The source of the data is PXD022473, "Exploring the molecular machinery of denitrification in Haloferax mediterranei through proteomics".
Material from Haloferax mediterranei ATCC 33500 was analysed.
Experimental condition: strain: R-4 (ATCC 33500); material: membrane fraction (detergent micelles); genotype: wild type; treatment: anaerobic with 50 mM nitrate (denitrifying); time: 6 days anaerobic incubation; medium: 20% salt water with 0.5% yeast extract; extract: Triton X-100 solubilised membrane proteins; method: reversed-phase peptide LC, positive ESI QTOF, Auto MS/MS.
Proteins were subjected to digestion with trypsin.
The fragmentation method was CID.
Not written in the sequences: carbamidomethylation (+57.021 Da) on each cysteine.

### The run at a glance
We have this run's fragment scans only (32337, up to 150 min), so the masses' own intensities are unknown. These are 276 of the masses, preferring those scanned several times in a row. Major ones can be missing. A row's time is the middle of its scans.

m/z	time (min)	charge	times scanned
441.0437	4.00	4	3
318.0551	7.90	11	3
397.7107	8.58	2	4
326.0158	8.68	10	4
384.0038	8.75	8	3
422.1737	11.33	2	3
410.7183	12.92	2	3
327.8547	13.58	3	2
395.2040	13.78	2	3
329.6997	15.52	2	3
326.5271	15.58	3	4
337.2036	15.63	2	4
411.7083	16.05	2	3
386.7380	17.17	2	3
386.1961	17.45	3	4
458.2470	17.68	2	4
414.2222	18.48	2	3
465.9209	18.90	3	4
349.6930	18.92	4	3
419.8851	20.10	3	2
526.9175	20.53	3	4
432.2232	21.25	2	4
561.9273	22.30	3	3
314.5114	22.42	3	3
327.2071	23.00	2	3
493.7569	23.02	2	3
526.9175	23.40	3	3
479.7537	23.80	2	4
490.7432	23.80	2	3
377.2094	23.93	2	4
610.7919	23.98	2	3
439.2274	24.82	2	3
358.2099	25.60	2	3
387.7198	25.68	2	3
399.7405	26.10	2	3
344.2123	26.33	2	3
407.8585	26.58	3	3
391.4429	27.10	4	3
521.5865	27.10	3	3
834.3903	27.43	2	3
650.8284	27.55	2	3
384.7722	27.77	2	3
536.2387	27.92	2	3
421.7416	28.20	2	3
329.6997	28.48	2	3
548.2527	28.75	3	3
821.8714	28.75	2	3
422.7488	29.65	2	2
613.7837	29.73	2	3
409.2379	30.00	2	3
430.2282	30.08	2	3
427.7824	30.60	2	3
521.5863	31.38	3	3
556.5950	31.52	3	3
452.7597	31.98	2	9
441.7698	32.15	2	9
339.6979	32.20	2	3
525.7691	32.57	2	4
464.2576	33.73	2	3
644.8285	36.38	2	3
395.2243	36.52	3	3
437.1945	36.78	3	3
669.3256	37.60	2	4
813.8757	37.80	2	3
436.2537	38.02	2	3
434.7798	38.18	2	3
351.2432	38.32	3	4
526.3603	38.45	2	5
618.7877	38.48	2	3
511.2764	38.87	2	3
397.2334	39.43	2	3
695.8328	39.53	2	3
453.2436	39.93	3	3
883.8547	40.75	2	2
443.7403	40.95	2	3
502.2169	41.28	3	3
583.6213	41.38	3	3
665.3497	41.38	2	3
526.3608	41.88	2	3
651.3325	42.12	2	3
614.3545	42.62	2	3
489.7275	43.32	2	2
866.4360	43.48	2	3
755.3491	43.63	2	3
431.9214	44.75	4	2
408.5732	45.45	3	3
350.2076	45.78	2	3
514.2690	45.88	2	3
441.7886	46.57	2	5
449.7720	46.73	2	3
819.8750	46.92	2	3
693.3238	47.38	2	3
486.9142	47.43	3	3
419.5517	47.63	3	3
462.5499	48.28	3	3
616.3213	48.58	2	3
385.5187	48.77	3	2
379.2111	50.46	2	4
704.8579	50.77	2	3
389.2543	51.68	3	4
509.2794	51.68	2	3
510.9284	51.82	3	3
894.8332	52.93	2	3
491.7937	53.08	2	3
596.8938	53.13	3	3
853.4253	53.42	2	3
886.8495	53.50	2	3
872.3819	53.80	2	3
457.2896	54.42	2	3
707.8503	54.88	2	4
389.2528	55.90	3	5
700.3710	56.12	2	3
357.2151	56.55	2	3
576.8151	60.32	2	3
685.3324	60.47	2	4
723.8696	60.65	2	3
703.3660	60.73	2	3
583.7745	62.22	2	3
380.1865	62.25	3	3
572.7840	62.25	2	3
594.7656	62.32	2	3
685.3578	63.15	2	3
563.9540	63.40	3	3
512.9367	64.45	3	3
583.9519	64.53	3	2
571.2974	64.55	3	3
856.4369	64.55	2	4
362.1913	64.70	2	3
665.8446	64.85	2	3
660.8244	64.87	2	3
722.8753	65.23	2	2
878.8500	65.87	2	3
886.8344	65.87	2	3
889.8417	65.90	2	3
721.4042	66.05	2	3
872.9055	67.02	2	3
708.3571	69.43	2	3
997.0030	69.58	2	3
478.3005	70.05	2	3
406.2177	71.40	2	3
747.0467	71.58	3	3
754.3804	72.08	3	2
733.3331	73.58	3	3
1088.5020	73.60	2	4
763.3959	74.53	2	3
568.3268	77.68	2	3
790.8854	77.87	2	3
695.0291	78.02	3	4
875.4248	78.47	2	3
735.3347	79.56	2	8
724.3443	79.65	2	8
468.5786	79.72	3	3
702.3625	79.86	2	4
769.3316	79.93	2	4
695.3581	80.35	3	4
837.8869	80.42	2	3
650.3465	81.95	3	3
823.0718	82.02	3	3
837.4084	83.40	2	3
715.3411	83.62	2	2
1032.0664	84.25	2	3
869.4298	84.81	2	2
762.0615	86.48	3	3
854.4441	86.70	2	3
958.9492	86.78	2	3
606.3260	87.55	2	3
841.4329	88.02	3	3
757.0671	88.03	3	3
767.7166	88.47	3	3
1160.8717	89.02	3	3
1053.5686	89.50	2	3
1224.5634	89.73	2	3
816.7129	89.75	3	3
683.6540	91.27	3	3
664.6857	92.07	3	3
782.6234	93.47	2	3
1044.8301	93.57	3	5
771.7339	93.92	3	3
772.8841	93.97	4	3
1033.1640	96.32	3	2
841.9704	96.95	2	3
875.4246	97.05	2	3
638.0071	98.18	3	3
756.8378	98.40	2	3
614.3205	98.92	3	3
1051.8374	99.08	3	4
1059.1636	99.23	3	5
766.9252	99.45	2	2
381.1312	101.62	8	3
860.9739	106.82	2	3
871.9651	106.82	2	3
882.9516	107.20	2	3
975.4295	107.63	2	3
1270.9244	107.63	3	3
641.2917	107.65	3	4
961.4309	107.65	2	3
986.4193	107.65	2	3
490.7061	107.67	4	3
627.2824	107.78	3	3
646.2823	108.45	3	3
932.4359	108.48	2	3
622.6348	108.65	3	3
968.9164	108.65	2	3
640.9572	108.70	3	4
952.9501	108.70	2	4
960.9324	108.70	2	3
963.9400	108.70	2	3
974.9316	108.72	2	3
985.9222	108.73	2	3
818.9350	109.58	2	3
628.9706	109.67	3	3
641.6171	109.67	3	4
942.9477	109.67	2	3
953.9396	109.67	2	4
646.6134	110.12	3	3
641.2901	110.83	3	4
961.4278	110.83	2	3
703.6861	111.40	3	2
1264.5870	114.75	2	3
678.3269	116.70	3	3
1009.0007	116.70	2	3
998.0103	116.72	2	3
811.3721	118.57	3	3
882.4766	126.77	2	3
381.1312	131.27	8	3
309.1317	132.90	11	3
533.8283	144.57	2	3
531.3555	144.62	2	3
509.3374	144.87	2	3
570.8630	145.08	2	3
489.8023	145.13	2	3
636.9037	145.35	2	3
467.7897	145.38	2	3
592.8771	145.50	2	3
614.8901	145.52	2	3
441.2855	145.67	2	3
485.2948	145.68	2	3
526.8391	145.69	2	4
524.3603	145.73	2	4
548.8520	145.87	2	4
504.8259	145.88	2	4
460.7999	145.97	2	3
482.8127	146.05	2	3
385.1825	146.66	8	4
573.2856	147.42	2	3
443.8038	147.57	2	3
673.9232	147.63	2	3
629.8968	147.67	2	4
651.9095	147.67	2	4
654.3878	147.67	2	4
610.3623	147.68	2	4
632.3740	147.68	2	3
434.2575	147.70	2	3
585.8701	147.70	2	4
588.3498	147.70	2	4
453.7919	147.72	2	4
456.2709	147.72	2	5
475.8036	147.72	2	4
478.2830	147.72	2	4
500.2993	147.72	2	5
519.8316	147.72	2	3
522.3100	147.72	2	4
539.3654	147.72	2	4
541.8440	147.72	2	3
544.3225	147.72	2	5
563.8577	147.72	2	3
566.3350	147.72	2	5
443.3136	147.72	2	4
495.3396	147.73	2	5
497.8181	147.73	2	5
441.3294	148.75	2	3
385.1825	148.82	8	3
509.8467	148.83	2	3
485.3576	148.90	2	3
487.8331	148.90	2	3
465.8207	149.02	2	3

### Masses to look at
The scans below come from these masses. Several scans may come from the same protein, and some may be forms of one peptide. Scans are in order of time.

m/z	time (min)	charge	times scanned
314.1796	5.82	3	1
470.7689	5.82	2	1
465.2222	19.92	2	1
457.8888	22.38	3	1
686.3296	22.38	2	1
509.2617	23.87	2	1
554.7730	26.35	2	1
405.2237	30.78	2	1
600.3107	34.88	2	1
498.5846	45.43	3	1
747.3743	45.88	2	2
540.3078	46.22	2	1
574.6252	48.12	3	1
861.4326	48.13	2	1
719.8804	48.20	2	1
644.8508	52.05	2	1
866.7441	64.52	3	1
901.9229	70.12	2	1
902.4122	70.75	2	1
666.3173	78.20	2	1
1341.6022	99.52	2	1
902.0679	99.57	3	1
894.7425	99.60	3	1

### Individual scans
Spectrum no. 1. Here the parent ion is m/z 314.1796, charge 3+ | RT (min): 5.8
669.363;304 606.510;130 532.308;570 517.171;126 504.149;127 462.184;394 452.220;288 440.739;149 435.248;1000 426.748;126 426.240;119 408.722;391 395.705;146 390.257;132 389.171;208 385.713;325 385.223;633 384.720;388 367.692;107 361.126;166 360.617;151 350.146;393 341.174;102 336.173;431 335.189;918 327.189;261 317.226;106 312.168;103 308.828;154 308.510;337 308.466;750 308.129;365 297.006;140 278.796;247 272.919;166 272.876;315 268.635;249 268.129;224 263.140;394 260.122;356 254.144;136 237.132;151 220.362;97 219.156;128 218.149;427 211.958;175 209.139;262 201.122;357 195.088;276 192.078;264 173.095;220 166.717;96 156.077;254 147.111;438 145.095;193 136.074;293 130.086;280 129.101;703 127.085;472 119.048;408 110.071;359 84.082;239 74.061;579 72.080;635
Best candidate: ATVHGSAVAK (confidence 99%)
Ions assigned:
mz,ion
72.080,V immonium
74.061,y1(2+)
84.082,K-NH3 immonium
110.071,H immonium
129.101,y1-H2O
130.086,y1-NH3
145.095,a2
147.111,y1
173.095,b2
201.122,y2-NH3
218.149,y2
268.129,b6-H2O(2+)
335.189,y7(2+)
384.720,y8(2+)
426.240,y9-H2O(2+)
435.248,y9(2+)
532.308,y6
669.363,y7

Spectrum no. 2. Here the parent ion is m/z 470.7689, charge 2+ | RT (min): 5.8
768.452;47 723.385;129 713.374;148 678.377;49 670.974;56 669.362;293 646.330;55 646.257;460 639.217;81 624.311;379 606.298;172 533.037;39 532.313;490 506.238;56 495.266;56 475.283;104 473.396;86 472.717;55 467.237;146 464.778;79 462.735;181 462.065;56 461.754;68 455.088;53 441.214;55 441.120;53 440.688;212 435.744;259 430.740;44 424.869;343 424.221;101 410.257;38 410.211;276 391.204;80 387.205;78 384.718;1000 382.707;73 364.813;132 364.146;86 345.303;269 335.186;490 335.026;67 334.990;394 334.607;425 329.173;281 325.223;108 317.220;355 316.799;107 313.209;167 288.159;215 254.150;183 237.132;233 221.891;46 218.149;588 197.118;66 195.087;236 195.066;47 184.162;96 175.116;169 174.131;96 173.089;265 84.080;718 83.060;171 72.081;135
The same neutral mass as scan 1, in a different charge state and at about the same time. The peaks in common include scan 1's b2, y2, y6, y7, y7(2+) and y8(2+).
Best candidate: ATVHGSAVAK (confidence 90%)
Ions assigned:
mz,ion
72.081,V immonium
84.080,K-NH3 immonium
173.089,b2
218.149,y2
254.150,b3-H2O
317.220,y3
335.186,y7(2+)
384.718,y8(2+)
391.204,b4-H2O
461.754,parent-H2O(2+)
475.283,y5
532.313,y6
606.298,b7-H2O
624.311,b7
669.362,y7
723.385,b8

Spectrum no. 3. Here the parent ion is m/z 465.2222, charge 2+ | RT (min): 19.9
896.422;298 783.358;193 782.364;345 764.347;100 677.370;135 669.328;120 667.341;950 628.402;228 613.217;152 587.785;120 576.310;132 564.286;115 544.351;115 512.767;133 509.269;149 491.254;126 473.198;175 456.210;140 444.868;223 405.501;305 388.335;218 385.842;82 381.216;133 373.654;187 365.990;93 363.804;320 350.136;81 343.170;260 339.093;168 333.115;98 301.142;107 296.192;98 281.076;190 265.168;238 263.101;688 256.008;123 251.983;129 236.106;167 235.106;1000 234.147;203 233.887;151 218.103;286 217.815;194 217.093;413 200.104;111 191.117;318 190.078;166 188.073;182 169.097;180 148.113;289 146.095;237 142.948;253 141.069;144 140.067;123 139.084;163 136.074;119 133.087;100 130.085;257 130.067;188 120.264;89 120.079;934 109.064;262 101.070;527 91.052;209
Best candidate: FDSAQAYK (confidence 99%)
Ions assigned:
mz,ion
101.070,Q immonium
120.079,F immonium
130.085,y1-NH3
136.074,Y immonium
235.106,a2
263.101,b2
350.136,b3
381.216,y3
456.210,parent-H2O(2+)
509.269,y4
667.341,y6
764.347,y7-H2O
782.364,y7

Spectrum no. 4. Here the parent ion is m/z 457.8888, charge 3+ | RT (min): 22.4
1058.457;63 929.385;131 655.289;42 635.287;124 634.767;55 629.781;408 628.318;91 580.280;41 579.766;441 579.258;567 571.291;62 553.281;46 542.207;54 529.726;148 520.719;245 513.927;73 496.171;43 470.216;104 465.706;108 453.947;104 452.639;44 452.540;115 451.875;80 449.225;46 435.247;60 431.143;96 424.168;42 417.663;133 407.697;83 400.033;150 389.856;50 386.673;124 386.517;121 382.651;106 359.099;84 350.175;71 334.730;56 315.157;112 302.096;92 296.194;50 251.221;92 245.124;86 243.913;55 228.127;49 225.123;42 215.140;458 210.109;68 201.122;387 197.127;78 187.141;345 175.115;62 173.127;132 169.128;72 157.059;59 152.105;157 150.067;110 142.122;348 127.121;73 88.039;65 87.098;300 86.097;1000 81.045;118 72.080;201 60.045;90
Best candidate: LTVEDDAGHATSR (confidence 99%)
Ions assigned:
mz,ion
60.045,S immonium
72.080,V immonium
86.097,L/I immonium
88.039,D immonium
173.127,internal-TV-CO
187.141,a2
197.127,b2-H2O
201.122,internal-TV
215.140,b2
245.124,y2-NH3
296.194,b3-H2O
302.096,internal-DDA
350.175,y7(2+)
407.697,y8(2+)
520.719,y10-H2O(2+)
529.726,y10(2+)
553.281,y5-H2O
571.291,y5
579.258,y11(2+)
628.318,y6
629.781,y12(2+)
655.289,b6-H2O
1058.457,y10

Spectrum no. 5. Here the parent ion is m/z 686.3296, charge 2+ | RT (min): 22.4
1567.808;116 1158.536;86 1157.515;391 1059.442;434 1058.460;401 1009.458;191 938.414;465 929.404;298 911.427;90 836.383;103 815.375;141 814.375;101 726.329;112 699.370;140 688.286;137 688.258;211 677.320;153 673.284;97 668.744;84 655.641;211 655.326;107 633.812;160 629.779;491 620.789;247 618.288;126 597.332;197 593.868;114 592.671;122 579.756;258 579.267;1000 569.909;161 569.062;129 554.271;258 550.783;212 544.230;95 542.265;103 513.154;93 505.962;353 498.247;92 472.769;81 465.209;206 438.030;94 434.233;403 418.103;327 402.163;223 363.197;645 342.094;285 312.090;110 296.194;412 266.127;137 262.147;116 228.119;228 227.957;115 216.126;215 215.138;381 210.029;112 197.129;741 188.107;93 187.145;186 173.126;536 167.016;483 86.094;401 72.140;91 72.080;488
The same neutral mass as scan 4, at another charge and at about the same time. Recurring here: scan 4's b2, y10, y11(2+) and y12(2+).
Best candidate: LTVEDDAGHATSR (confidence 99%)
Ions assigned:
mz,ion
72.080,V immonium
86.094,L/I immonium
187.145,a2
197.129,b2-H2O
215.138,b2
262.147,y2
296.194,b3-H2O
363.197,y3
434.233,y4
465.209,y9(2+)
554.271,y5-NH3
579.267,y11(2+)
620.789,y12-H2O(2+)
629.779,y12(2+)
677.320,parent-H2O(2+)
726.329,b7-H2O
814.375,y8
929.404,y9
938.414,b9
1009.458,b10
1058.460,y10
1157.515,y11

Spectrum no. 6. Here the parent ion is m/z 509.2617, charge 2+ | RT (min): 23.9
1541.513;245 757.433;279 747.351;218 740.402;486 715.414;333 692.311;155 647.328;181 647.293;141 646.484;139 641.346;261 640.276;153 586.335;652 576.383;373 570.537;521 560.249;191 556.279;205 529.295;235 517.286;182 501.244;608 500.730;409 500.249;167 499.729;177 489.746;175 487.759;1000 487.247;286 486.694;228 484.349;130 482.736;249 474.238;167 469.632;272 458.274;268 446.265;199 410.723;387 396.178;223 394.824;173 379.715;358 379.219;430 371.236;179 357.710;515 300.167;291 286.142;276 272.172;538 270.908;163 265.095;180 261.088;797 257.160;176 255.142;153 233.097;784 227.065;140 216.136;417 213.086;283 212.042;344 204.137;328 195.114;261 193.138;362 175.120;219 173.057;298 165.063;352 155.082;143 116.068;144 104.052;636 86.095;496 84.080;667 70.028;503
Best candidate: MEK[Carbamyl]GASVPR (confidence 90%)
Ions assigned:
mz,ion
104.052,M immonium
175.120,y1
233.097,a2
255.142,y2-NH3
261.088,b2
272.172,y2
300.167,internal-K[Carbamyl]GA
371.236,y3
379.219,y7(2+)
458.274,y4
500.249,parent-H2O(2+)
560.249,b5
586.335,y6
647.293,b6
740.402,y7-NH3
757.433,y7

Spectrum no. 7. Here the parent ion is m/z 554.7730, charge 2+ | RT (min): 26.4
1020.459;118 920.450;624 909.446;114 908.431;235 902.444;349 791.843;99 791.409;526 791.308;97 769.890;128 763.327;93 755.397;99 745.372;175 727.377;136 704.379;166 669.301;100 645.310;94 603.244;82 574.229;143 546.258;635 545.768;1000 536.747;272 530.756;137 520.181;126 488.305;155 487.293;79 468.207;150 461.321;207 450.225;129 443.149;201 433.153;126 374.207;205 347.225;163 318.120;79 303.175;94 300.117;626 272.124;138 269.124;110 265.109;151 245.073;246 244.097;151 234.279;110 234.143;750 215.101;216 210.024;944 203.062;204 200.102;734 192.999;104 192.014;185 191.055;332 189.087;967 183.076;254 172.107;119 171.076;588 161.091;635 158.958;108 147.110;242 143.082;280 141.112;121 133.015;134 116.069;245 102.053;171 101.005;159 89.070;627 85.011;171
Best candidate: STESDELISK (confidence 99%)
Ions assigned:
mz,ion
102.053,E immonium
147.110,y1
161.091,a2
171.076,b2-H2O
189.087,b2
234.143,y2
245.073,internal-DE
300.117,b3-H2O
347.225,y3
433.153,internal-TESD
520.181,b5
545.768,parent-H2O(2+)
546.258,parent-NH3(2+)
704.379,y6
791.409,y7
902.444,y8-H2O
920.450,y8

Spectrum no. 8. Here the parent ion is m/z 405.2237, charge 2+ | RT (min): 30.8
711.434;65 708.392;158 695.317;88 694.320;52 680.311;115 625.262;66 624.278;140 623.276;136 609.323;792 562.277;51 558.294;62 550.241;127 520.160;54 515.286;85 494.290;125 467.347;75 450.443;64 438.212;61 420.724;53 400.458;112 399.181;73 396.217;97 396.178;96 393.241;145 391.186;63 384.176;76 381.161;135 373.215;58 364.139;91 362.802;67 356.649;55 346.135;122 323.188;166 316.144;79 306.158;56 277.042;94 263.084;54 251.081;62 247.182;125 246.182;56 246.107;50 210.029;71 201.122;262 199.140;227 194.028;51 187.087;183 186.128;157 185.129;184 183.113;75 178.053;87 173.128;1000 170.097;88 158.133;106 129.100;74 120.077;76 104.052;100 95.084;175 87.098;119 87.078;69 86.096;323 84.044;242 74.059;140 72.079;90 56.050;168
Best candidate: TVDTFVK (confidence 90%)
Ions assigned:
mz,ion
72.079,V immonium
74.059,a1
120.077,F immonium
129.100,y1-H2O
173.128,a2
183.113,b2-H2O
201.122,b2
246.182,y2
316.144,b3
393.241,y3
396.217,parent-H2O(2+)
399.181,b4-H2O
494.290,y4
609.323,y5
708.392,y6

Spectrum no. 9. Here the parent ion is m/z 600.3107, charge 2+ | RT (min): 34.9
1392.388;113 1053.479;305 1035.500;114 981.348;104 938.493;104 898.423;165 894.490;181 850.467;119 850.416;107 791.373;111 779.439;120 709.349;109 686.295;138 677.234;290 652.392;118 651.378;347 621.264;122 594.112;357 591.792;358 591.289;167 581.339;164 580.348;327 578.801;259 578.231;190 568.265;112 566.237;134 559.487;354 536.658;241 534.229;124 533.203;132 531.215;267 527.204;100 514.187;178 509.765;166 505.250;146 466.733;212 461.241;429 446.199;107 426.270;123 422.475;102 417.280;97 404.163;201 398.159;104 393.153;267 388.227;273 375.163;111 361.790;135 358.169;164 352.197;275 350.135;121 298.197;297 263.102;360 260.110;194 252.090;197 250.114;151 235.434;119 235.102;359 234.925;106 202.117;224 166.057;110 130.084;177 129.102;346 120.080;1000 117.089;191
Against scan 3, the neutral mass is about 270.18 Da heavier. The peaks in common include scan 3's b2 and b3. Shifted by that mass: that scan's y3 to 651.378 (y5 here), y4 to 779.439 (y6 here).
Best candidate: FDSAQAYK[Carbamyl]VK (confidence 85%)
Ions assigned:
mz,ion
120.080,F immonium
129.102,y1-H2O
263.102,b2
350.135,b3
358.169,internal-SAQA
417.280,y3
531.215,b5-H2O
580.348,y4
591.289,parent-H2O(2+)
591.792,parent-NH3(2+)
651.378,y5
779.439,y6
850.467,y7
1035.500,b9-H2O
1053.479,b9

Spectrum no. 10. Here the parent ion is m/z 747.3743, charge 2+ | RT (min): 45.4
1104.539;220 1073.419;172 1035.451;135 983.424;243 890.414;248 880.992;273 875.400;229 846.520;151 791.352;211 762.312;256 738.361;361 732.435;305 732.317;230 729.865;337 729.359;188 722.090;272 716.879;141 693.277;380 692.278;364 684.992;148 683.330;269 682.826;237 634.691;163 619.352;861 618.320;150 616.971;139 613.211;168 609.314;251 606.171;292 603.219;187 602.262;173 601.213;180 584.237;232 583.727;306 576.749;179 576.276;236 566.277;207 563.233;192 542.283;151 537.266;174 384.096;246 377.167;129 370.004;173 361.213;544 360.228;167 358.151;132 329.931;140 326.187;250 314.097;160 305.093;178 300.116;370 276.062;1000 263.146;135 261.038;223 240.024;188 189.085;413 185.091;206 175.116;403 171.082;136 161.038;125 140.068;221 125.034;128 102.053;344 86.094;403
Best candidate: none found

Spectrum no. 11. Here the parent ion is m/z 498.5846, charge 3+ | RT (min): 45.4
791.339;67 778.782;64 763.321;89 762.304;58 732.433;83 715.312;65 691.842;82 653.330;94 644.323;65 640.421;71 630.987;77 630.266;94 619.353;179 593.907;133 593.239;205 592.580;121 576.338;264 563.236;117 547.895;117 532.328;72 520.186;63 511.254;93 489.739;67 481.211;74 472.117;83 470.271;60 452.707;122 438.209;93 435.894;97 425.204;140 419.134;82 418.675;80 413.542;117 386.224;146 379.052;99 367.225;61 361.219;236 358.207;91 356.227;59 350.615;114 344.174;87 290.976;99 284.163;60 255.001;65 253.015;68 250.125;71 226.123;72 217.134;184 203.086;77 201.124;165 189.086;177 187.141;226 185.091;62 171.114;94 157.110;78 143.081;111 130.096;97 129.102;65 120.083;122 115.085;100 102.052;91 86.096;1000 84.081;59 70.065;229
Compared with scan 7, the neutral mass is about 385.20 Da heavier. Recurring here: scan 7's b2 and b5. Shifted by that mass: scan 7's y2 to 619.353 (y5 here), y3 to 732.433 (y6 here).
Best candidate: STESDELISK[Carbamyl]SVR (confidence 90%)
Ions assigned:
mz,ion
86.096,L/I immonium
189.086,b2
358.207,y6-NH3(2+)
361.219,y3
435.894,y11(3+)
520.186,b5
532.328,y4
619.353,y5
644.323,y11-H2O(2+)
653.330,y11(2+)
732.433,y6
762.304,b7

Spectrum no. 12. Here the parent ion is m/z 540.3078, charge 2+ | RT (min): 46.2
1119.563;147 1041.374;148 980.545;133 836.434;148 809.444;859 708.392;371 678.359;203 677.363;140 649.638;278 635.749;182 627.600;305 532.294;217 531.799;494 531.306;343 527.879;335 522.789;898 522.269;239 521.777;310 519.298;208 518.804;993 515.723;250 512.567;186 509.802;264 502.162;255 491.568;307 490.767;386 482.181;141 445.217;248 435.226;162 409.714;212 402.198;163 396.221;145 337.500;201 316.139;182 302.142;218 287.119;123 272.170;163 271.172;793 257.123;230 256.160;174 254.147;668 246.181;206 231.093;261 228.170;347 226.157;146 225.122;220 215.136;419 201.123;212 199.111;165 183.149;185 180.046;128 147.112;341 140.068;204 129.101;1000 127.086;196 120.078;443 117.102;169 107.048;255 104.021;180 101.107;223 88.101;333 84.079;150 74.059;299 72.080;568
Best candidate: VK[Carbamyl]TVDTFVK (confidence 90%)
Ions assigned:
mz,ion
72.080,V immonium
74.059,T immonium
101.107,K immonium
120.078,F immonium
129.101,y1-H2O
147.112,y1
228.170,y2-H2O
246.181,y2
254.147,b2-NH3
271.172,b2
396.221,y7-H2O(2+)
490.767,y8(2+)
531.306,parent-H2O(2+)
531.799,parent-NH3(2+)
708.392,y6
809.444,y7
980.545,y8

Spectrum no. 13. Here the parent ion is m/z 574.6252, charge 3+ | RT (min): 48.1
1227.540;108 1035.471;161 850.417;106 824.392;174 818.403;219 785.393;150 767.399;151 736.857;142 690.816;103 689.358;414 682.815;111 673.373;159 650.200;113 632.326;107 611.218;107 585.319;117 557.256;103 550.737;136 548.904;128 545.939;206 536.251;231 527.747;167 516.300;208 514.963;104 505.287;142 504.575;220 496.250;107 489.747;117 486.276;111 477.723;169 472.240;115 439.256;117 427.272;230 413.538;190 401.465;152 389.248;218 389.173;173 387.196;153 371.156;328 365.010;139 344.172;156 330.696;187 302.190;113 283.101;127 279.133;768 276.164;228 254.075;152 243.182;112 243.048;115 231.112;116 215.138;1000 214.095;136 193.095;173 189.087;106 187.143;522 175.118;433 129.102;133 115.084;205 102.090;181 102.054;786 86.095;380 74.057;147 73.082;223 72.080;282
Best candidate: TLTVTATDTEGNELTR (confidence 99%)
Ions assigned:
mz,ion
72.080,V immonium
86.095,L/I immonium
102.054,E immonium
175.118,y1
187.143,a2
215.138,b2
276.164,y2
389.248,y3
516.300,b5
632.326,y5
689.358,y6
785.393,b8-H2O
818.403,y7

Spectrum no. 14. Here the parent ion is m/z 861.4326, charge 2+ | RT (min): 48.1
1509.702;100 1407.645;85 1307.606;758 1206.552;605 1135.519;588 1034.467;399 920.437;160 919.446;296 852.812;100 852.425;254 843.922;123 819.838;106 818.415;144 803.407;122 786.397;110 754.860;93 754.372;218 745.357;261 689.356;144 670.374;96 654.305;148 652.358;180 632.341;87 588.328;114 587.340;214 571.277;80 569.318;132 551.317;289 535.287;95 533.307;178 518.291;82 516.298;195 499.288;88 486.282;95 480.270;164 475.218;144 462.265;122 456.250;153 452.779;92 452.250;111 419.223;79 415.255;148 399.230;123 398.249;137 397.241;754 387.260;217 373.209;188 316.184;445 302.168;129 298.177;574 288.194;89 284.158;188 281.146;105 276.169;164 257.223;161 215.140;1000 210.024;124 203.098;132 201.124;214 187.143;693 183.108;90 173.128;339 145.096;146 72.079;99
The same neutral mass as scan 13, at another charge and at about the same time. Shared peaks include that scan's b2, b5, y2, y5, y6 and y7.
Best candidate: TLTVTATDTEGNELTR (confidence 99%)
Ions assigned:
mz,ion
72.079,V immonium
173.128,internal-TV-CO
187.143,a2
201.124,internal-TV
215.140,b2
276.169,y2
284.158,internal-TVT-H2O
288.194,a3
298.177,b3-H2O
302.168,internal-TVT
316.184,b3
373.209,internal-TVTA
387.260,a4
397.241,b4-H2O
415.255,b4
516.298,b5
518.291,y4
587.340,b6
632.341,y5
654.305,y12(2+)
670.374,b7-H2O
689.356,y6
745.357,y14-H2O(2+)
754.372,y14(2+)
803.407,b8
818.415,y7
852.425,parent-H2O(2+)
919.446,y8
1034.467,y9
1135.519,y10
1206.552,y11
1307.606,y12

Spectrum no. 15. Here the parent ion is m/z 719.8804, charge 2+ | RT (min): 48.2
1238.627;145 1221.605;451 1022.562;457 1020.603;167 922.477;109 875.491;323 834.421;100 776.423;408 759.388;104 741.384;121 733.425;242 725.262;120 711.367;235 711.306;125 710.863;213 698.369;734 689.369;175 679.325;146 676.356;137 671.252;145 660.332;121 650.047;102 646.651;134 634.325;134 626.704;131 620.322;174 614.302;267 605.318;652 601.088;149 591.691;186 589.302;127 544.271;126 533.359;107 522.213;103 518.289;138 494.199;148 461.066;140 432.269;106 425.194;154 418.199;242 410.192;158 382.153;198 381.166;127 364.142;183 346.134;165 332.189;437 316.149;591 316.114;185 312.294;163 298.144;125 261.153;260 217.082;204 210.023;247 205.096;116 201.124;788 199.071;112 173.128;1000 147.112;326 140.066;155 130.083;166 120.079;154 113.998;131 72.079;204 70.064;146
Relative to scan 8, this peptide measures about 629.31 Da heavier. The peaks in common include scan 8's b2 and b3. Shifted by that mass: scan 8's y2 to 875.491 (y8 here), y3 to 1022.562 (y9 here), y5 to 1238.627 (y11 here).
Best candidate: TVDTFVK[Carbamyl]SSVANK (confidence 90%)
Ions assigned:
mz,ion
72.079,V immonium
120.079,F immonium
130.083,y1-NH3
147.112,y1
173.128,a2
199.071,internal-DT-H2O
201.124,b2
217.082,internal-DT
261.153,y2
298.144,b3-H2O
316.149,b3
332.189,y3
518.289,y5
605.318,y6
710.863,parent-H2O(2+)
711.367,parent-NH3(2+)
759.388,y7-NH3
776.423,y7
834.421,b7
875.491,y8
1022.562,y9
1221.605,y11-NH3
1238.627,y11

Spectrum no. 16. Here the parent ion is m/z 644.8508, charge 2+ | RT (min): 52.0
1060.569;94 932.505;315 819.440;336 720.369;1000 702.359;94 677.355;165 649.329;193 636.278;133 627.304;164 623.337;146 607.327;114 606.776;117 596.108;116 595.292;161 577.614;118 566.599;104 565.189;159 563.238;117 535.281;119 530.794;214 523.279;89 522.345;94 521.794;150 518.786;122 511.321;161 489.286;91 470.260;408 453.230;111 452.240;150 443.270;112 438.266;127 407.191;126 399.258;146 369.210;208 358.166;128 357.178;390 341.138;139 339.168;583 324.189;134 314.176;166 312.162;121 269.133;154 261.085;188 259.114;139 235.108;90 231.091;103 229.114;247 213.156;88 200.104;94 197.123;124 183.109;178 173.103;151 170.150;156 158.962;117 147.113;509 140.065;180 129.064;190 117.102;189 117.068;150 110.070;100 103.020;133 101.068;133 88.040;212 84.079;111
Best candidate: EVQLVAAK[Carbamyl]MEK (confidence 60%)
Ions assigned:
mz,ion
147.113,y1
229.114,b2
339.168,b3-H2O
357.178,b3
407.191,y3
453.230,b4-NH3
470.260,b4
521.794,y9-H2O(2+)
530.794,y9(2+)
623.337,b6-NH3
649.329,y5
702.359,y6-H2O
720.369,y6
819.440,y7
1060.569,y9

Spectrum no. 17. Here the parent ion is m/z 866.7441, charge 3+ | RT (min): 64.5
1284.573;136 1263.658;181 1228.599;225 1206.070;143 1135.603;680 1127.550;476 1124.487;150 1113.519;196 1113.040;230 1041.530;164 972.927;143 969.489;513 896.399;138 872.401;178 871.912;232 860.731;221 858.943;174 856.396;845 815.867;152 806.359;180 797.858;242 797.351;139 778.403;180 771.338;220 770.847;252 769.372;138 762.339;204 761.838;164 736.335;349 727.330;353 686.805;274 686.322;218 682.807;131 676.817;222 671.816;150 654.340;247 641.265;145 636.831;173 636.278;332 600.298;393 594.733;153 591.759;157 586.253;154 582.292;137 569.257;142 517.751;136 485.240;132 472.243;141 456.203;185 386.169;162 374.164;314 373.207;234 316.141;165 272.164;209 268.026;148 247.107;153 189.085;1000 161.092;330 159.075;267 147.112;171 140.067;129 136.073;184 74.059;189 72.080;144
Best candidate: TSGQTSGADHTLDVTSALSDGTYSVK (confidence 90%)
Ions assigned:
mz,ion
72.080,V immonium
74.059,y1(2+)
136.073,Y immonium
147.112,y1
159.075,internal-SA
161.092,a2
189.085,b2
373.207,internal-TSAL
374.164,b4
485.240,y9(2+)
636.278,b13(2+)
654.340,y6
676.817,b14-H2O(2+)
727.330,b15-H2O(2+)
736.335,b15(2+)
769.372,y7
770.847,b16-H2O(2+)
771.338,b16-NH3(2+)
778.403,y15(2+)
806.359,b17-H2O(2+)
856.396,y8
860.731,parent-H2O(3+)
871.912,b18(2+)
969.489,y9
972.927,b20(2+)
1113.040,y22(2+)
1124.487,b23-H2O(2+)
1127.550,y11
1228.599,y12

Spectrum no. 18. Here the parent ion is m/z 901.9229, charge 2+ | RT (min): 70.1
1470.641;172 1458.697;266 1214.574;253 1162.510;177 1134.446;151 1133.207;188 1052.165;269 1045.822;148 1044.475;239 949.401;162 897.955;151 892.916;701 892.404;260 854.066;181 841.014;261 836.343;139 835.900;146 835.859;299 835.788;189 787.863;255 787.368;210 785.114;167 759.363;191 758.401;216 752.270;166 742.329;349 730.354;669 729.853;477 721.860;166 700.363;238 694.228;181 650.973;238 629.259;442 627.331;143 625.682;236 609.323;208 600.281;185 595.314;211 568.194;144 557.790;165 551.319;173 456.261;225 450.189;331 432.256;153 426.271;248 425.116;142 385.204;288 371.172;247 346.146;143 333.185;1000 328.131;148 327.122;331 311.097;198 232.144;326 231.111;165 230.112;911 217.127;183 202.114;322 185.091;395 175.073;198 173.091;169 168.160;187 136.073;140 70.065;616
Best candidate: QTDPFGLNGDYYVGTR (confidence 90%)
Ions assigned:
mz,ion
70.065,P immonium
136.073,Y immonium
230.112,b2
333.185,y3
432.256,y4
595.314,y5
629.259,b6-NH3
729.853,y13(2+)
730.354,y13(2+) iso1
742.329,b7-NH3
759.363,b7
787.368,y14(2+)
787.863,y14(2+) iso1
892.916,parent-H2O(2+)
1044.475,y9
1214.574,y11
1458.697,y13
1470.641,b13

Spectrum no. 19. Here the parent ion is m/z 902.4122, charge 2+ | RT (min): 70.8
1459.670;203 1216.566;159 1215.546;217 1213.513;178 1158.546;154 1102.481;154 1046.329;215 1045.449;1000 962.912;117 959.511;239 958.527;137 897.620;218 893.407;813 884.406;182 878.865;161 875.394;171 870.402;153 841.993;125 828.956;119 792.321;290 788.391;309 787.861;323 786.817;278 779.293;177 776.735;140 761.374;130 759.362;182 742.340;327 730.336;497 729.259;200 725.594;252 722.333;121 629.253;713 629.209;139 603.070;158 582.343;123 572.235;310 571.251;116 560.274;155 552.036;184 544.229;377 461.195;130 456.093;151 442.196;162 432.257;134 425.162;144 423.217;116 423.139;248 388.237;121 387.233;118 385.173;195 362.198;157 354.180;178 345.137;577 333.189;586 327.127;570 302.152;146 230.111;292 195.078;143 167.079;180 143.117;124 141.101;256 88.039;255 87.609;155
Against scan 18, the neutral mass is about 0.98 Da heavier. Recurring here: scan 18's b2, b7, y3 and y4. Moved by the same mass, divided by the ion's charge: scan 18's y9 to 1045.449, y11 to 1215.546, y13 to 1459.670, y13(2+) to 730.336, y14(2+) to 787.861.
Best candidate: QTDPFGLN[Deamidated]GDYYVGTR (confidence 70%)
Ions assigned:
mz,ion
88.039,D immonium
230.111,b2
327.127,b3-H2O
333.189,y3
345.137,b3
425.162,b4-NH3
432.257,y4
442.196,b4
571.251,b5-H2O
572.235,b5-NH3
629.253,b6-NH3
730.336,y13(2+)
742.340,b7-NH3
759.362,b7
787.861,y14(2+)
893.407,parent-H2O(2+)
1045.449,y9
1158.546,y10
1215.546,y11
1459.670,y13

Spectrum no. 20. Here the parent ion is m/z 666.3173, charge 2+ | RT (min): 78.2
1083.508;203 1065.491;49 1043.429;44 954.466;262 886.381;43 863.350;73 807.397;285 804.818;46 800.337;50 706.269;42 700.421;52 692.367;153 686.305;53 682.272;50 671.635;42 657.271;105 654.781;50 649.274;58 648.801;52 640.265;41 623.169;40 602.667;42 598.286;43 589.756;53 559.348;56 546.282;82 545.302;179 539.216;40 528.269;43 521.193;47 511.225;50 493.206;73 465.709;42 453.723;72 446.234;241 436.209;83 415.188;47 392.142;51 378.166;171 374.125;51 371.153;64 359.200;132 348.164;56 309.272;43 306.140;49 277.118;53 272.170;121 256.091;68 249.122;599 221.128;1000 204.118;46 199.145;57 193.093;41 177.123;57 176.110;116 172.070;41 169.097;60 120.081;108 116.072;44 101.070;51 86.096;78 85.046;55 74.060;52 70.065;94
Best candidate: TFEFDFVSSPR (confidence 99%)
Ions assigned:
mz,ion
70.065,P immonium
74.060,a1
120.081,F immonium
221.128,a2
249.122,b2
272.170,y2
277.118,internal-FE
359.200,y3
378.166,b3
392.142,internal-EFD
446.234,y4
528.269,y5-NH3
545.302,y5
640.265,b5
692.367,y6
807.397,y7
954.466,y8
1065.491,y9-H2O
1083.508,y9

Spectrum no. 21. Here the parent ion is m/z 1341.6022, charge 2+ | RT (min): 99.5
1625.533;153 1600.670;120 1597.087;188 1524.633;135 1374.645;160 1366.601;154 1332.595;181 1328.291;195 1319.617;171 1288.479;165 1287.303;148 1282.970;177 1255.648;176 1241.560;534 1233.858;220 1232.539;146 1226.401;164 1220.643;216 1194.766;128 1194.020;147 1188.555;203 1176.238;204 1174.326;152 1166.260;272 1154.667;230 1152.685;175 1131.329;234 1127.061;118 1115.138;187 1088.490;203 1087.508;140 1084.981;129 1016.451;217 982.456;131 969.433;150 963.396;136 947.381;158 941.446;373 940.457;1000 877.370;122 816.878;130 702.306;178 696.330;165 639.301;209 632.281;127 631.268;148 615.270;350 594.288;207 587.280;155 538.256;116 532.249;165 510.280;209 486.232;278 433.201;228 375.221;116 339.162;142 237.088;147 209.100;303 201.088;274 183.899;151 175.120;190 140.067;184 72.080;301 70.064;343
Best candidate: EAPSFTSFNPTEGETFPFGTSEFR (confidence 90%)
Ions assigned:
mz,ion
70.064,P immonium
175.120,y1
201.088,b2
532.249,b5
538.256,y4
615.270,b6-H2O
639.301,y5
696.330,y6
702.306,b7-H2O
940.457,y8
1016.451,y18-H2O(2+)
1087.508,y9
1188.555,y10
1232.539,y22-H2O(2+)
1241.560,y22(2+)
1332.595,parent-H2O(2+)
1374.645,y12

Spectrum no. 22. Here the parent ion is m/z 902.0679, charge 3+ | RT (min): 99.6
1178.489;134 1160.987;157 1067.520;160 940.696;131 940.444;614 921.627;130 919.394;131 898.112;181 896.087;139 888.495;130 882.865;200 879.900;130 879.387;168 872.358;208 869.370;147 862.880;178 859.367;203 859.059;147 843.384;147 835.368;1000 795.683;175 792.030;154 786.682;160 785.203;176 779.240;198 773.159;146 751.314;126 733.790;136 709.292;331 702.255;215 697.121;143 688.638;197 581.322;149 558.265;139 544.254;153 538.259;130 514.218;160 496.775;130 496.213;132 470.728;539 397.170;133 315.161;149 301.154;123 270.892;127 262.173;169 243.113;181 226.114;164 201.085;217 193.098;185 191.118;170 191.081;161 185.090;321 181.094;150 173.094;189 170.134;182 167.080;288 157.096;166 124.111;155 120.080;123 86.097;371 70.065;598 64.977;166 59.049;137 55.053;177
Best candidate: EAPSFTSFNPTEGETFPFGTSEFR + a sodium ion in place of a proton (+21.982 Da) (site open) (confidence 40%)
Ions assigned:
mz,ion
70.065,P immonium
120.080,F immonium
173.094,a2
201.085,b2
226.114,y3(2+)
470.728,y8(2+)
514.218,b5-H2O
538.259,y4
544.254,y9(2+)
835.368,y22(3+)
843.384,y7
919.394,y16(2+)
940.444,y8

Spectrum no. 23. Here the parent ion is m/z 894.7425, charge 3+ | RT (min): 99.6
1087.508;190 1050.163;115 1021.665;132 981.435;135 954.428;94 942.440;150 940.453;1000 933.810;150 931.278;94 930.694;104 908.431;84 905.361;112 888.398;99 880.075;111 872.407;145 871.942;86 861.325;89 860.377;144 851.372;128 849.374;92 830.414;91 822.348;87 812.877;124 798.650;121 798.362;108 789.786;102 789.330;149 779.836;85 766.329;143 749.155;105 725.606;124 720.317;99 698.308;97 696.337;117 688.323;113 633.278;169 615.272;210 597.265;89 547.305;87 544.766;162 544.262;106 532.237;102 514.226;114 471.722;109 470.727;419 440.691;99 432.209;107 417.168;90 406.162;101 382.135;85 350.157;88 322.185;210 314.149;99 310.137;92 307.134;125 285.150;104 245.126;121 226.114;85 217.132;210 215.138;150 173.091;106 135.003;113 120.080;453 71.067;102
The same neutral mass as scan 21, in a different charge state and at about the same time. Shared peaks include that scan's b5, y6, y8 and y9.
Best candidate: EAPSFTSFNPTEGETFPFGTSEFR (confidence 90%)
Ions assigned:
mz,ion
120.080,F immonium
173.091,a2
322.185,y2
470.727,y8(2+)
514.226,b5-H2O
532.237,b5
544.262,y9(2+)
615.272,b6-H2O
633.278,b6
696.337,y6
720.317,b7
849.374,b8-H2O
908.431,y16(2+)
940.453,y8
981.435,b9
1087.508,y9

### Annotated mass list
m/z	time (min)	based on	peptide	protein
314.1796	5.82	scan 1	ATVHGSAVAK	Uncharacterized protein (I3R6P9)
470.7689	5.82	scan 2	ATVHGSAVAK	Uncharacterized protein (I3R6P9)
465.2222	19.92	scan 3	FDSAQAYK	Uncharacterized protein (I3R6P9)
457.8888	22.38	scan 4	LTVEDDAGHATSR	Uncharacterized protein (I3R6P9)
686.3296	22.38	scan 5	LTVEDDAGHATSR	Uncharacterized protein (I3R6P9)
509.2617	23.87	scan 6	MEK[Carbamyl]GASVPR	Uncharacterized protein (I3R6P9)
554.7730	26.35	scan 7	STESDELISK	Uncharacterized protein (I3R6P9)
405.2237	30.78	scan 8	TVDTFVK	Uncharacterized protein (I3R6P9)
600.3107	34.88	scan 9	FDSAQAYK[Carbamyl]VK	Uncharacterized protein (I3R6P9)
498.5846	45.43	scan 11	STESDELISK[Carbamyl]SVR	Uncharacterized protein (I3R6P9)
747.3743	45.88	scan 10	unlabelled	-
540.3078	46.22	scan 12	VK[Carbamyl]TVDTFVK	Uncharacterized protein (I3R6P9)
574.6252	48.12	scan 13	TLTVTATDTEGNELTR	Uncharacterized protein (I3R6P9)
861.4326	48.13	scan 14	TLTVTATDTEGNELTR	Uncharacterized protein (I3R6P9)
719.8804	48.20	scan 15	TVDTFVK[Carbamyl]SSVANK	Uncharacterized protein (I3R6P9)
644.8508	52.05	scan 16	EVQLVAAK[Carbamyl]MEK (uncertain)	Uncharacterized protein (I3R6P9), if the peptide is right
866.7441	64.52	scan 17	TSGQTSGADHTLDVTSALSDGTYSVK	Uncharacterized protein (I3R6P9)
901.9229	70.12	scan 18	QTDPFGLNGDYYVGTR	Uncharacterized protein (I3R6P9)
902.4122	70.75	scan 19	QTDPFGLN[Deamidated]GDYYVGTR (uncertain)	Uncharacterized protein (I3R6P9), if the peptide is right
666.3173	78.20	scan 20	TFEFDFVSSPR	Uncharacterized protein (I3R6P9)
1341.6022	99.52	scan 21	EAPSFTSFNPTEGETFPFGTSEFR	Uncharacterized protein (I3R6P9)
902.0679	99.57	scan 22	EAPSFTSFNPTEGETFPFGTSEFR and a sodium ion in place of a proton (+21.982 Da), position not fixed by the fragments (only a guess)	Uncharacterized protein (I3R6P9), if the peptide is right
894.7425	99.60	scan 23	EAPSFTSFNPTEGETFPFGTSEFR	Uncharacterized protein (I3R6P9)

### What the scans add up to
- Scans 1, 2, 3, 4, 5, 6, 7, 8, 9, 11, 12, 13, 14, 15, 17, 18, 20, 21 and 23: 15 peptides of Uncharacterized protein (HFX_2220, I3R6P9). These scans cover residues 84-106, 147-155, 356-365, 582-594, 770-796, 875-887, 1053-1078, 1299-1314 and 1432-1455 of its 2245 residues. Scans 16, 19 and 22 may belong here too.